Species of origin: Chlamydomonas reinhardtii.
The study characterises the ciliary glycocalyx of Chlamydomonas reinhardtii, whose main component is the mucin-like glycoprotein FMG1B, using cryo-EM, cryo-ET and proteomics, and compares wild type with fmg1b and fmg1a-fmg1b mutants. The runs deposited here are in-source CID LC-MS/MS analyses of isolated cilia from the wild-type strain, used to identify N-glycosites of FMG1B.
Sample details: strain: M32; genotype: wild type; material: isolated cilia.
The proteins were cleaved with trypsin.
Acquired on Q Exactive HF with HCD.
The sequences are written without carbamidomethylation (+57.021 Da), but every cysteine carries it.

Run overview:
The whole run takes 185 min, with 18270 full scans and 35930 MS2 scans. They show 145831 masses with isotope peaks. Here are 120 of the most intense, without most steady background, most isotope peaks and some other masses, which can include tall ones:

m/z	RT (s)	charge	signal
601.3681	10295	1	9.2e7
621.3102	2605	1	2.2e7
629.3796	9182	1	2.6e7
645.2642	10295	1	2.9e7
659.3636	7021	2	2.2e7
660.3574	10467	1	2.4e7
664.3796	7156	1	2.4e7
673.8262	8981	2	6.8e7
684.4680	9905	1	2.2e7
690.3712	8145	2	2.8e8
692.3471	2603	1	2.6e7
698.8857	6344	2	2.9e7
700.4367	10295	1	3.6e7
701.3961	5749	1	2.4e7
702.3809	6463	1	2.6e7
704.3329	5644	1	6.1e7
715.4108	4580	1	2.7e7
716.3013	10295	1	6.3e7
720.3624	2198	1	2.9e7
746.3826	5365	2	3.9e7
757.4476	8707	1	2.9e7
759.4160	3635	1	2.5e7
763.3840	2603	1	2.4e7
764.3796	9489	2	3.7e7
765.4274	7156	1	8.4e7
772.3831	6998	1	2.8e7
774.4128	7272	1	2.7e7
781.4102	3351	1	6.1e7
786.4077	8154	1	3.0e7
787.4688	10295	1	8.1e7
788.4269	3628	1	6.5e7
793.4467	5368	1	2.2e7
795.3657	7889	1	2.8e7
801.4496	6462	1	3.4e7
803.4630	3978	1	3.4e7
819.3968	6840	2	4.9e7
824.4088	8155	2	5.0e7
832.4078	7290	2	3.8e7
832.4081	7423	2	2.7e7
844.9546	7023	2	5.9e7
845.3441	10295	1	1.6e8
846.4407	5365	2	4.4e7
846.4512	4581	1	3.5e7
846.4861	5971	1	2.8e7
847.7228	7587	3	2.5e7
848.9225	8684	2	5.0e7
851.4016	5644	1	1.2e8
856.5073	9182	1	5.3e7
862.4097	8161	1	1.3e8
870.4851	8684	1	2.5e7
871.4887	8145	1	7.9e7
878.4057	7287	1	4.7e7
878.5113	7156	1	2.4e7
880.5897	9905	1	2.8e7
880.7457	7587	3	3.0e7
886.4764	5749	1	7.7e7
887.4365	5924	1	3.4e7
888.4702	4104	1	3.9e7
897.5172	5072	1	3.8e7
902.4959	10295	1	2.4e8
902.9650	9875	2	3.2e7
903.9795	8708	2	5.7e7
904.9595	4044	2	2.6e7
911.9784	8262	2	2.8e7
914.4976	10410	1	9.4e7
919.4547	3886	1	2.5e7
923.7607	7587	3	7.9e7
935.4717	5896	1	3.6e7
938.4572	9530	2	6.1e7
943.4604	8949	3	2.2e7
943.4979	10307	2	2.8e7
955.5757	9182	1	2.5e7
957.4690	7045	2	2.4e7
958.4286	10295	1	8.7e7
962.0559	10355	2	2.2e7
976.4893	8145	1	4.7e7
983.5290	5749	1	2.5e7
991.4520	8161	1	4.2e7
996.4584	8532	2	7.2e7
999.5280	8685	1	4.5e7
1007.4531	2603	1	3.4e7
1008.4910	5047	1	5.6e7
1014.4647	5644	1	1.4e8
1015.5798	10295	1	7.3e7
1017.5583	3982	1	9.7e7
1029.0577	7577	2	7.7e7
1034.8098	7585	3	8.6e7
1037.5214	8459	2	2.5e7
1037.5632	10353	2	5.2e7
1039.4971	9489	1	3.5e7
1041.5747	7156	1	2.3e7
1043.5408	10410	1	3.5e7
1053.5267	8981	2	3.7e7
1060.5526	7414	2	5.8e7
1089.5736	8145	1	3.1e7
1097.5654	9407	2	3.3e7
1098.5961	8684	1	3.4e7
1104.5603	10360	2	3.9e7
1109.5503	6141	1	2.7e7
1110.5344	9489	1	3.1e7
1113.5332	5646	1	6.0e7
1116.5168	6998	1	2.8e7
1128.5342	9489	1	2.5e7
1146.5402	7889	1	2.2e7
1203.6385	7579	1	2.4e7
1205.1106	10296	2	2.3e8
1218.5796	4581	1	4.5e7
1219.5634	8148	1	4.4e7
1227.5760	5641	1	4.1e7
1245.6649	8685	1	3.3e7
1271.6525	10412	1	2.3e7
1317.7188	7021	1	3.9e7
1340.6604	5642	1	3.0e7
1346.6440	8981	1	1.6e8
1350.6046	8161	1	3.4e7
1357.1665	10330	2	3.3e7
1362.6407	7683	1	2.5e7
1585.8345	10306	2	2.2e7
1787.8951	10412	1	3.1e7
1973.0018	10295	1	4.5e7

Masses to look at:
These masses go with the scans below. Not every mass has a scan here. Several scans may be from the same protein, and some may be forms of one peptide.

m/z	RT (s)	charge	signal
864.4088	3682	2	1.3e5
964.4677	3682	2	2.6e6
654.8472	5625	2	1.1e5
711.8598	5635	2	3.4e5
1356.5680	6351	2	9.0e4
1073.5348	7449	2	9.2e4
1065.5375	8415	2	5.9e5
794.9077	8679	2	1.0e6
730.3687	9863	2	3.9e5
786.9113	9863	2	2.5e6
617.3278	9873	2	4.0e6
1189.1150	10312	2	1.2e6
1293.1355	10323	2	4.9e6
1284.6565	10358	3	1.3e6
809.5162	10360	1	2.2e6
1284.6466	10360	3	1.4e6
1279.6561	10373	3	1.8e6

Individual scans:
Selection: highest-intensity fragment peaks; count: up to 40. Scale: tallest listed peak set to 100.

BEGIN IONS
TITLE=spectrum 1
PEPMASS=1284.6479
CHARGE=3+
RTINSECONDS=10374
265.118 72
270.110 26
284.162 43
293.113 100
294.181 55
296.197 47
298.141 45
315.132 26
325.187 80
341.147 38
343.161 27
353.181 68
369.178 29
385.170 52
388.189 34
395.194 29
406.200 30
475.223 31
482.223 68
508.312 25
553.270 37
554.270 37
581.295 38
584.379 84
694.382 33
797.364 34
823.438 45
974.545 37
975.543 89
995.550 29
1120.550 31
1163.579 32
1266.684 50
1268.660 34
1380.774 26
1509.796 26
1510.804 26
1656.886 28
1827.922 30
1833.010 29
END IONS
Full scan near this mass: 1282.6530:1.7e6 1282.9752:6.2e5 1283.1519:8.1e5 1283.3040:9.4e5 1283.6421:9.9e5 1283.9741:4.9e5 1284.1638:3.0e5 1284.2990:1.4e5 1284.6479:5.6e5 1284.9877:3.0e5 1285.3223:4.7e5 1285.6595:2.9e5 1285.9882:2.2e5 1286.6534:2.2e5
Peak identities:
* 294.18 = y2 +FK
* 508.31 = y4 +TL
* 694.38 = y6 +GE
* 995.55 = y9 +TSL
* 1833.01 = y17
* 293.11 = b2 +EY
* 406.20 = b3 +I
* 388.19 = b3-H2O
* 265.12 = a2
* 284.16 = int(SPV)
* 296.20 = int(PVV)
* 298.14 = int(PAE)
* 315.13 = int(NAE)
* 581.30 = int(PAESPV)
Call: EYIETSLPAESPVVYGM[Oxidation]HPNAELSLLTSLGETLFK (weak, 60%)

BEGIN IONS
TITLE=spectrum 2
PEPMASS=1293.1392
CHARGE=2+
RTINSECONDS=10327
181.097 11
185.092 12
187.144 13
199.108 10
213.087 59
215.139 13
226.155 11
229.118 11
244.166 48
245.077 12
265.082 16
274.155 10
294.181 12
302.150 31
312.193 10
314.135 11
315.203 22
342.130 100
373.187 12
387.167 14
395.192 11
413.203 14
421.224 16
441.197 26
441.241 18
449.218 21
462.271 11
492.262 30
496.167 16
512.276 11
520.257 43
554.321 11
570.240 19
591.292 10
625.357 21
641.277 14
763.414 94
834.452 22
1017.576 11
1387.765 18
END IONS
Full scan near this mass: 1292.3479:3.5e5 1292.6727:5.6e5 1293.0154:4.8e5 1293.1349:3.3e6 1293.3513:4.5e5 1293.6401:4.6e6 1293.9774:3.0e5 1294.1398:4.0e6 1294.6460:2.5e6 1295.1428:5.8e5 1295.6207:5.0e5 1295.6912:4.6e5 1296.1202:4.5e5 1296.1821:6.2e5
Peak identities:
* 244.17 = y2 +PK
* 315.20 = y3 +A
* 462.27 = y4 +F
* 763.41 = y7 +PGF
* 834.45 = y8 +A
* 1387.77 = y13
* 226.16 = y2-H2O
* 496.17 = b5-NH3
* 294.18 = int(PTL-H2O)
* 302.15 = int(PGF)
* 312.19 = int(PTL)
* 342.13 = int(PDE)
* 373.19 = int(APGF)
* 387.17 = int(EAW)
* 441.20 = int(PDEV)
* 449.22 = int(PGFF)
* 520.26 = int(PGFFA)
* 554.32 = int(PTLEL)
* 570.24 = int(PDEVE)
* 625.36 = int(PTLELA)
* 641.28 = int(PDEVEA)
Call: GNPDEVEAWEAPTLELAPGFFAPK (strong, 90%)

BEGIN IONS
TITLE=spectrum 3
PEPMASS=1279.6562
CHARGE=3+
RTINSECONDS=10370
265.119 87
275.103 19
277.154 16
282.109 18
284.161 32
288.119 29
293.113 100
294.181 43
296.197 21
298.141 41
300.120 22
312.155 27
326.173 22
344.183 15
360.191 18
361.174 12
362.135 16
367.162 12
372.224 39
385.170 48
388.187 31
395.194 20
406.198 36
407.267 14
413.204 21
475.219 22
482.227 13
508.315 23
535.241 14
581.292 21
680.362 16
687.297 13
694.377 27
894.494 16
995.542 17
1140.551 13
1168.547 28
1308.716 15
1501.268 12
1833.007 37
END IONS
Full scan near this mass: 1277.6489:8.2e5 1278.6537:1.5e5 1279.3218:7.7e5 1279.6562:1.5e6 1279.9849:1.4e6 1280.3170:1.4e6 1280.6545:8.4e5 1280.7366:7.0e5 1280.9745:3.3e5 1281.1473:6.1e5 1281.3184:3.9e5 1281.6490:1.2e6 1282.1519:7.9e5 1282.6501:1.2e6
Peak identities:
* 294.18 = y2 +FK
* 407.27 = y3 +L
* 508.32 = y4 +T
* 694.38 = y6 +GE
* 894.49 = y8 +SL
* 995.54 = y9 +T
* 1833.01 = y17
* 293.11 = b2 +EY
* 406.20 = b3 +I
* 535.24 = b4 +E
* 277.15 = y2-NH3
* 275.10 = b2-H2O
* 388.19 = b3-H2O
* 265.12 = a2
* 284.16 = int(SPV)
* 288.12 = int(AES)
* 296.20 = int(PVV)
* 298.14 = int(PAE)
* 326.17 = int(IET-H2O)
* 344.18 = int(IET)
* 385.17 = int(PAES)
* 413.20 = int(ESPV)
* 482.23 = int(PAESP)
* 581.29 = int(PAESPV)
Call: EYIETSLPAESPVVYGMHPNAELSLLTSLGETLFK as its M+1 isotope (moderate, 75%); alternatively EYIETSLPAESPVVYGMHPN[Deamidated]AELSLLTSLGETLFK (very weak, 10%)

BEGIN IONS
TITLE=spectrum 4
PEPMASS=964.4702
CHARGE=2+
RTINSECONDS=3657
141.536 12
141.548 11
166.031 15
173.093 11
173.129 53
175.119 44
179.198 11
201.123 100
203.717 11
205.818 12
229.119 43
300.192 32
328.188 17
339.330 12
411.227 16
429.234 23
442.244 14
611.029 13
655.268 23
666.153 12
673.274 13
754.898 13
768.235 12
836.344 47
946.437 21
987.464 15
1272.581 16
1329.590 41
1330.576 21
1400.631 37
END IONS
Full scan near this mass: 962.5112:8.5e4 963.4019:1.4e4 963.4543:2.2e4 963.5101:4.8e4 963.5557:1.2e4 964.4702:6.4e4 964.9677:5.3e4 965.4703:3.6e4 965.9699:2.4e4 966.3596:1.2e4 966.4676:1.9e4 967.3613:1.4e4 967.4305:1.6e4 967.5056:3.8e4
Peak identities:
* 175.12 = y1 +R
* 987.46 = y12
* 1329.59 = y18
* 1400.63 = y19 +A
* 201.12 = b2 +TV
* 300.19 = b3 +V
* 429.23 = b4 +E
* 442.24 = y4-NH3
* 411.23 = b4-H2O
* 173.13 = a2
* 229.12 = int(VE)
* 328.19 = int(VVE)
Call: TVVEVAGGGGGGGGGGGGGENAVR (strong, 90%)

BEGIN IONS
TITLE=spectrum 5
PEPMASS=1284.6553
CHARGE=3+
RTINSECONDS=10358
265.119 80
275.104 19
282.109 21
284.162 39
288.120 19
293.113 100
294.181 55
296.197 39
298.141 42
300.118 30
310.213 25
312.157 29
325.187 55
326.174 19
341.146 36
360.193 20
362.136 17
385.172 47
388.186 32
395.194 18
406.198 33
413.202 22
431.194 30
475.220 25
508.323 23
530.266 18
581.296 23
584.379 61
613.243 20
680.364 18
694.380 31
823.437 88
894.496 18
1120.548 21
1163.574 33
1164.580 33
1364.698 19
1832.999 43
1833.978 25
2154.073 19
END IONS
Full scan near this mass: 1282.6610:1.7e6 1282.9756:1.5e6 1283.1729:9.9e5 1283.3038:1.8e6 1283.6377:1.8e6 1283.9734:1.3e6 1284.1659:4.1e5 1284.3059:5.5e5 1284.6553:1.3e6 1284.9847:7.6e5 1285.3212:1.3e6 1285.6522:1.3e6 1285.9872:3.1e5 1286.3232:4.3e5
Peak identities:
* 294.18 = y2 +FK
* 694.38 = y6
* 894.50 = y8 +SL
* 1833.00 = y17
* 293.11 = b2 +EY
* 406.20 = b3 +I
* 275.10 = b2-H2O
* 388.19 = b3-H2O
* 265.12 = a2
* 284.16 = int(SPV)
* 288.12 = int(AES)
* 296.20 = int(PVV)
* 298.14 = int(PAE)
* 385.17 = int(PAES)
* 413.20 = int(ESPV)
* 581.30 = int(PAESPV)
Call: EYIETSLPAESPVVYGM[Oxidation]HPNAELSLLTSLGETLFK (weak, 60%)

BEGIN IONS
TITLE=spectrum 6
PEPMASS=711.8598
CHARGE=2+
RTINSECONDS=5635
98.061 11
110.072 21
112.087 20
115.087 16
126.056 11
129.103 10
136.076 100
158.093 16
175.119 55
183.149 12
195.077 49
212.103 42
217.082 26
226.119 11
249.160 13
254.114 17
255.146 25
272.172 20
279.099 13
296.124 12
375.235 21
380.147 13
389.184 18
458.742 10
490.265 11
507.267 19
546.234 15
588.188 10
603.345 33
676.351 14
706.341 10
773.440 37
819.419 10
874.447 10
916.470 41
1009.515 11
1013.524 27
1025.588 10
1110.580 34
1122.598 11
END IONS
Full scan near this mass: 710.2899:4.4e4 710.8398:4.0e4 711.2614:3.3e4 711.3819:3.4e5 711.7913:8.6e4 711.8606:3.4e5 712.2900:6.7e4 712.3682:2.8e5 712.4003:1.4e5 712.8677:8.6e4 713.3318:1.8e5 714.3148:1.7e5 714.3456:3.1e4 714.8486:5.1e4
Peak identities:
* 175.12 = y1 +R
* 375.24 = y3 +LS
* 490.27 = y4 +D
* 706.34 = y6 +TD
* 819.42 = y7 +I
* 916.47 = y8 +P
* 458.74 = y8^2
* 1013.52 = y9 +P
* 507.27 = y9^2
* 1110.58 = y10 +P
* 212.10 = b2 +NP
* 158.09 = y1-NH3
* 195.08 = b2-NH3
* 296.12 = b3-NH3
* 217.08 = int(TD)
* 112.09 = R-NH3 immonium
Call: NPTPPPITDDLSR (strong, 90%)

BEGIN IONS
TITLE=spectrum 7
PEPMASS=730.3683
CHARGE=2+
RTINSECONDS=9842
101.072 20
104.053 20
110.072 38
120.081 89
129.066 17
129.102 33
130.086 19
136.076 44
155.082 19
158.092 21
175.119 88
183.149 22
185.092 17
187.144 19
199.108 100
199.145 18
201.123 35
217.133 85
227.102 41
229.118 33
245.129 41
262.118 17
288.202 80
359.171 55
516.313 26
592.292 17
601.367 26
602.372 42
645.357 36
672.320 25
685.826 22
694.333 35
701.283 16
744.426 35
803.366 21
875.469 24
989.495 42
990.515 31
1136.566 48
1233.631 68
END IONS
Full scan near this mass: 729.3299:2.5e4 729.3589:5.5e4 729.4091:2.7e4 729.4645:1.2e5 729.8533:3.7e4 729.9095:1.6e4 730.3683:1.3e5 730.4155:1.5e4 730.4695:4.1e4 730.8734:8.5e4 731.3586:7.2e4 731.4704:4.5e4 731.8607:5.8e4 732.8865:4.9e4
Peak identities:
* 175.12 = y1 +R
* 288.20 = y2 +L
* 516.31 = y4 +VE
* 645.36 = y5 +E
* 744.43 = y6 +V
* 875.47 = y7 +M
* 989.50 = y8 +N
* 1136.57 = y9 +F
* 1233.63 = y10 +P
* 227.10 = b2 +PE
* 158.09 = y1-NH3
* 199.11 = a2
* 201.12 = int(VE-CO)
* 217.13 = int(PF-CO)
* 229.12 = int(VE)
* 245.13 = int(PF)
* 262.12 = int(FN)
* 359.17 = int(PFN)
* 104.05 = M immonium
* 120.08 = F immonium
Call: PEPFNMVEVELR (very strong, 99%)

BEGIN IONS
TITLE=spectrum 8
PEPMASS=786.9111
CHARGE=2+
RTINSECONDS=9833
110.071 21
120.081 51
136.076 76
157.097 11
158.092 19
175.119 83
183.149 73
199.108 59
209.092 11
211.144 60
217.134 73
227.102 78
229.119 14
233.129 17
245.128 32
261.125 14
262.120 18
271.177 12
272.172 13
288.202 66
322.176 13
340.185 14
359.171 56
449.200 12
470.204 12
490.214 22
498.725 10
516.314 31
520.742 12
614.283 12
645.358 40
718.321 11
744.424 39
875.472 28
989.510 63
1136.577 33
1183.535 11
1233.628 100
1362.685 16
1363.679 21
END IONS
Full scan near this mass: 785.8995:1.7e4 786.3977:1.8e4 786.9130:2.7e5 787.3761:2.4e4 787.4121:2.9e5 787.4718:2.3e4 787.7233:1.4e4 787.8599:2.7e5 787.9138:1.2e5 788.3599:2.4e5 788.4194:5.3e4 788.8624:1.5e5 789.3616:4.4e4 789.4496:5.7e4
Relative to scan 7, this peptide measures about 113.09 Da heavier. The two peak together, so the shorter may have broken off the longer in the ion source. Shared peaks include scan 7's y2, y4, y5, y6, y7, y8, y9 and y10. Moved by the same mass: scan 7's b2 to 340.19 (b3 here).
Peak identities:
* 175.12 = y1 +R
* 288.20 = y2 +L
* 516.31 = y4 +VE
* 645.36 = y5 +E
* 744.42 = y6 +V
* 875.47 = y7 +M
* 989.51 = y8 +N
* 1136.58 = y9 +F
* 1233.63 = y10 +P
* 211.14 = b2 +LP
* 340.19 = b3 +E
* 158.09 = y1-NH3
* 271.18 = y2-NH3
* 322.18 = b3-H2O
* 183.15 = a2
* 199.11 = int(PE-CO)
* 209.09 = int(PE-H2O)
* 217.13 = int(PF-CO)
* 227.10 = int(PE)
* 229.12 = int(VE)
* 245.13 = int(PF)
* 262.12 = int(FN)
* 359.17 = int(PFN)
* 490.21 = int(PFNM)
* 718.32 = int(PFNMVE)
* 120.08 = F immonium
Call: LPEPFNMVEVELR (very strong, 99%)

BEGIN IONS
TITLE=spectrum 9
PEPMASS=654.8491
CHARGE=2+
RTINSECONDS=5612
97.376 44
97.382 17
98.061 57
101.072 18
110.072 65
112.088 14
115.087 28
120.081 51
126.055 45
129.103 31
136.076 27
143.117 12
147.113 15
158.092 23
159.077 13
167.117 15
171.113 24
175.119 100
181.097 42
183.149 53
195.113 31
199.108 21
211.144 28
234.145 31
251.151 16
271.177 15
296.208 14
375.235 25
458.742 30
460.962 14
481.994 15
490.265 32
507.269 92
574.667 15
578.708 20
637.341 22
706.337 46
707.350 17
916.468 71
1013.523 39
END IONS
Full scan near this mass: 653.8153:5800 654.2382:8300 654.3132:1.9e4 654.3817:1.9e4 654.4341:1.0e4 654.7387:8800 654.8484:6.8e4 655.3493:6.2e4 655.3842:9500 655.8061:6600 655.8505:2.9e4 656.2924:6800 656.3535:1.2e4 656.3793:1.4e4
Against scan 6, this peptide measures about 114.02 Da lighter. The peaks in common include that scan's y1, y3, y6, y8, y8^2, y9 and y9^2.
Peak identities:
* 175.12 = y1 +R
* 375.24 = y3 +LS
* 706.34 = y6 +TDD
* 916.47 = y8 +PI
* 458.74 = y8^2
* 1013.52 = y9 +P
* 507.27 = y9^2
* 199.11 = b2 +PT
* 490.27 = b5 +PPP
* 158.09 = y1-NH3
* 181.10 = b2-H2O
* 171.11 = a2
* 167.12 = int(PP-CO)
* 183.15 = int(PI-CO)
* 195.11 = int(PP)
* 211.14 = int(PI)
* 112.09 = R-NH3 immonium
Call: PTPPPITDDLSR (very strong, 99%)

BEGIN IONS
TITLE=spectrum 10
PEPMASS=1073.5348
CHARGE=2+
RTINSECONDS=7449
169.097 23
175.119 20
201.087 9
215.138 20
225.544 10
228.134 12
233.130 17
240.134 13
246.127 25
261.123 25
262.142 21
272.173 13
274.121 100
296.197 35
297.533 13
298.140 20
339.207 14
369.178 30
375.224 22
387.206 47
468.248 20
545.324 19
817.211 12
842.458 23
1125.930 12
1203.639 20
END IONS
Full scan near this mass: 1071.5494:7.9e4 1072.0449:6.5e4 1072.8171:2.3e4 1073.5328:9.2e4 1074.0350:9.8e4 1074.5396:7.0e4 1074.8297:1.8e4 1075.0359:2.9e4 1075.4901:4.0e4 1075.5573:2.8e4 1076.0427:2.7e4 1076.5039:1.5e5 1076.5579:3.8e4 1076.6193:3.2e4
Peak identities:
* 262.14 = y2 +DK
* 375.22 = y3 +L
* 545.32 = y5 +AV
* 842.46 = y8 +PAE
* 274.12 = b2 +LC
* 387.21 = b3 +L
* 246.13 = a2
* 169.10 = int(AP)
* 201.09 = int(EA)
* 240.13 = int(APA)
* 298.14 = int(EAP)
* 369.18 = int(EAPA)
* 468.25 = int(PAEAV)
Call: LCLISM[Oxidation]GQGQEAPAEAVLDK (strong, 90%)

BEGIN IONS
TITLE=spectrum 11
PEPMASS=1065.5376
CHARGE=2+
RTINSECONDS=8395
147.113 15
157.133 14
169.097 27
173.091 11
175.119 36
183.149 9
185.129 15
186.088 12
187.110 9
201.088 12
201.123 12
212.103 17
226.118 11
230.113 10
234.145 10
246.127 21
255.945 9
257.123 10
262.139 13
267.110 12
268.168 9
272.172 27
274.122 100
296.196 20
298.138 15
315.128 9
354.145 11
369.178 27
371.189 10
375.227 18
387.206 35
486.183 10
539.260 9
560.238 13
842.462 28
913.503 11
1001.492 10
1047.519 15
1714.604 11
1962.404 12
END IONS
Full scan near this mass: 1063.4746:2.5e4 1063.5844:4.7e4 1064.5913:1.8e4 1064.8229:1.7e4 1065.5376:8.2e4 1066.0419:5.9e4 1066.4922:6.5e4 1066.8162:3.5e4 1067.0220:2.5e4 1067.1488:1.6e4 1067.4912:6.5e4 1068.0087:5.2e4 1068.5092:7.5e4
Relative to scan 10, this peptide measures about 15.99 Da lighter. The peaks in common include that scan's b2, b3, y2, y3 and y8.
Peak identities:
* 147.11 = y1 +K
* 262.14 = y2 +D
* 375.23 = y3 +L
* 842.46 = y8
* 913.50 = y9 +A
* 274.12 = b2 +LC
* 387.21 = b3 +L
* 246.13 = a2
* 298.14 = int(EAP)
* 315.13 = int(GQE)
* 369.18 = int(EAPA)
Call: LCLISMGQGQEAPAEAVLDK (strong, 90%)

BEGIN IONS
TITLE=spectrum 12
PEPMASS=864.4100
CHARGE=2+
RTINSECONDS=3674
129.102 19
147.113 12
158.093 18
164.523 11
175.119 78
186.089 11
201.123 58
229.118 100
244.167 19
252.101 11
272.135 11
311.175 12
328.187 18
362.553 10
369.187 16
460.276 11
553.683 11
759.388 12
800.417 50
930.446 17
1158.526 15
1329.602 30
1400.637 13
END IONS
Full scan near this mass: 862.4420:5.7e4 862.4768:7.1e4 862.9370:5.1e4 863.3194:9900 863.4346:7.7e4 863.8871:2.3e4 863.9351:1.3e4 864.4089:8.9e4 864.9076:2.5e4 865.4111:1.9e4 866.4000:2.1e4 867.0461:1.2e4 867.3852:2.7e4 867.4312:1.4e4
Compared with scan 4, this peptide measures about 200.12 Da lighter. The two peak together, so the shorter may have broken off the longer in the ion source. Shared peaks include that scan's y1, y18 and y19. Shifted by that mass: scan 4's b4 to 229.12 (b2 here).
Peak identities:
* 175.12 = y1 +R
* 759.39 = y8
* 930.45 = y11 +GGG
* 1158.53 = y15
* 1329.60 = y18 +GGG
* 1400.64 = y19 +A
* 229.12 = b2 +VE
* 328.19 = b3 +V
* 158.09 = y1-NH3
* 201.12 = a2
* 186.09 = int(NA)
Call: VEVAGGGGGGGGGGGGGENAVR (strong, 90%)

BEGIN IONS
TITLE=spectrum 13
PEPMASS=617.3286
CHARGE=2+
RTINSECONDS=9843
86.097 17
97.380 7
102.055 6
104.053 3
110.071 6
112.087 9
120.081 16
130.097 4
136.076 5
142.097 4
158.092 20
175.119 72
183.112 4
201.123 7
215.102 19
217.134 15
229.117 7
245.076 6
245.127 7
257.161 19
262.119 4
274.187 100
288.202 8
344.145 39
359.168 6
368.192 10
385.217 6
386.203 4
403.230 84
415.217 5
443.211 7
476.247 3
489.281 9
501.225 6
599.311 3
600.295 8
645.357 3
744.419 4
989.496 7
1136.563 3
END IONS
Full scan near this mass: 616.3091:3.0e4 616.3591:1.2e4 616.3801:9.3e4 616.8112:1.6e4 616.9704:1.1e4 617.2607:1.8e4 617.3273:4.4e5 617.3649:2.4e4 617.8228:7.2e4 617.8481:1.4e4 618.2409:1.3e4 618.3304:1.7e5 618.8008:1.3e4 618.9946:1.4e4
Relative to scan 7, the neutral mass is about 226.08 Da lighter. Shared peaks include scan 7's y1, y2, y5, y6, y8 and y9.
Peak identities:
* 175.12 = y1 +R
* 288.20 = y2 +L
* 645.36 = y5 +EVE
* 744.42 = y6 +V
* 989.50 = y8 +NM
* 1136.56 = y9 +F
* 245.13 = b2 +PF
* 359.17 = b3 +N
* 158.09 = y1-NH3
* 217.13 = a2
* 86.10 = L/I immonium
* 102.06 = E immonium
* 104.05 = M immonium
* 112.09 = R-NH3 immonium
* 120.08 = F immonium
Call: PFNMVEVELR (strong, 90%)

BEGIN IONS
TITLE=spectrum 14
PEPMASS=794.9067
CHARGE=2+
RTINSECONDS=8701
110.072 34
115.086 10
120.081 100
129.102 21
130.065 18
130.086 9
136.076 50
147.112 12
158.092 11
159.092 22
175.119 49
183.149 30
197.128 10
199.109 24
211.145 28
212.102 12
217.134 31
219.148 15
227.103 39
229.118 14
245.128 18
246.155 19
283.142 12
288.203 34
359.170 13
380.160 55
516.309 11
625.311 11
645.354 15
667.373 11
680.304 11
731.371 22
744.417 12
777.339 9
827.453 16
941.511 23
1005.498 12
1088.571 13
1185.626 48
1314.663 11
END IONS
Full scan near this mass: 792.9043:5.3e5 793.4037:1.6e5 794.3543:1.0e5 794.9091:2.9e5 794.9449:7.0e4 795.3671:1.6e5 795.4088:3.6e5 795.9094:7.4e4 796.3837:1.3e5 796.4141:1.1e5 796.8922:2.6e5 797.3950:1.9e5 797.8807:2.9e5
Compared with scan 8, this peptide measures about 15.99 Da heavier. Recurring here: scan 8's b2, y1, y2, y4, y5 and y6. Shifted by that mass: that scan's y8 to 1005.50.
Peak identities:
* 175.12 = y1 +R
* 288.20 = y2 +L
* 516.31 = y4 +VE
* 645.35 = y5 +E
* 744.42 = y6 +V
* 1005.50 = y8 +NM[Oxidation]
* 625.31 = y10^2 +PF
* 211.15 = b2 +LP
* 158.09 = y1-NH3
* 827.45 = y7-CH4SO
* 1088.57 = y9-CH4SO
* 1185.63 = y10-CH4SO
* 1314.66 = y11-CH4SO
* 183.15 = a2
* 359.17 = int(PFN)
* 120.08 = F immonium
Call: LPEPFNM[Oxidation]VEVELR (very strong, 99%)

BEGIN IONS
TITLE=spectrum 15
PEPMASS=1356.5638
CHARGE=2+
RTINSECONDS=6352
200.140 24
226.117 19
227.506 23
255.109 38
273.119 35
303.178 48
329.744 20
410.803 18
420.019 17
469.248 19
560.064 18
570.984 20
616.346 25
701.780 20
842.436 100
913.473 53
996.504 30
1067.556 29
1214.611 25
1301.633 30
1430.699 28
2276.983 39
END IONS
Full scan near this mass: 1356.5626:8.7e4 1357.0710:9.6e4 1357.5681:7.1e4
Peak identities:
* 303.18 = y2 +QR
* 616.35 = y5 +ALE
* 842.44 = y7 +PE
* 913.47 = y8 +A
* 273.12 = b3 +GSQ
* 1067.56 = y10-CH4SO
* 1214.61 = y11-CH4SO
* 1430.70 = y13-CH4SO
* 255.11 = b3-H2O
Call: GSQVGDAEDEDDESFAM[Oxidation]APEALEQR (weak, 60%)

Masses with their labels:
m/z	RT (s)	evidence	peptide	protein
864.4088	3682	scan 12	VEVAGGGGGGGGGGGGGENAVR	ODA11
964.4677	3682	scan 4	TVVEVAGGGGGGGGGGGGGENAVR	ODA11
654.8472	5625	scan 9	PTPPPITDDLSR	ODA11
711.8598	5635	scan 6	NPTPPPITDDLSR	ODA11
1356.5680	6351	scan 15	GSQVGDAEDEDDESFAM[Oxidation]APEALEQR (uncertain)	ODA11, if the peptide is right
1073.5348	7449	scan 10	LCLISM[Oxidation]GQGQEAPAEAVLDK	ODA11
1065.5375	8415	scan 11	LCLISMGQGQEAPAEAVLDK	ODA11
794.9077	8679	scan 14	LPEPFNM[Oxidation]VEVELR	ODA11
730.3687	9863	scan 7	PEPFNMVEVELR	ODA11
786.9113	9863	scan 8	LPEPFNMVEVELR	ODA11
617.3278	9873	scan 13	PFNMVEVELR	ODA11
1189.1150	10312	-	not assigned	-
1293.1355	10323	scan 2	GNPDEVEAWEAPTLELAPGFFAPK	ODA11
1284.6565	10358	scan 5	EYIETSLPAESPVVYGM[Oxidation]HPNAELSLLTSLGETLFK (uncertain)	ODA11, if the peptide is right
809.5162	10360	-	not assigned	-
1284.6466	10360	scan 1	EYIETSLPAESPVVYGM[Oxidation]HPNAELSLLTSLGETLFK (uncertain)	ODA11, if the peptide is right
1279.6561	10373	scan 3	EYIETSLPAESPVVYGMHPNAELSLLTSLGETLFK as its M+1 isotope (uncertain)	ODA11

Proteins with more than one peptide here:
- Scans 2, 3, 4, 6, 7, 8, 9, 10, 11, 12, 13 and 14: 10 peptides of Dynein alpha chain, flagellar outer arm (ODA11, Q39610). These scans cover residues 3756-3768, 3906-3925, 4133-4156, 4165-4223 and 4233-4245 of its 4499 residues. Scans 1, 5 and 15 may belong here too.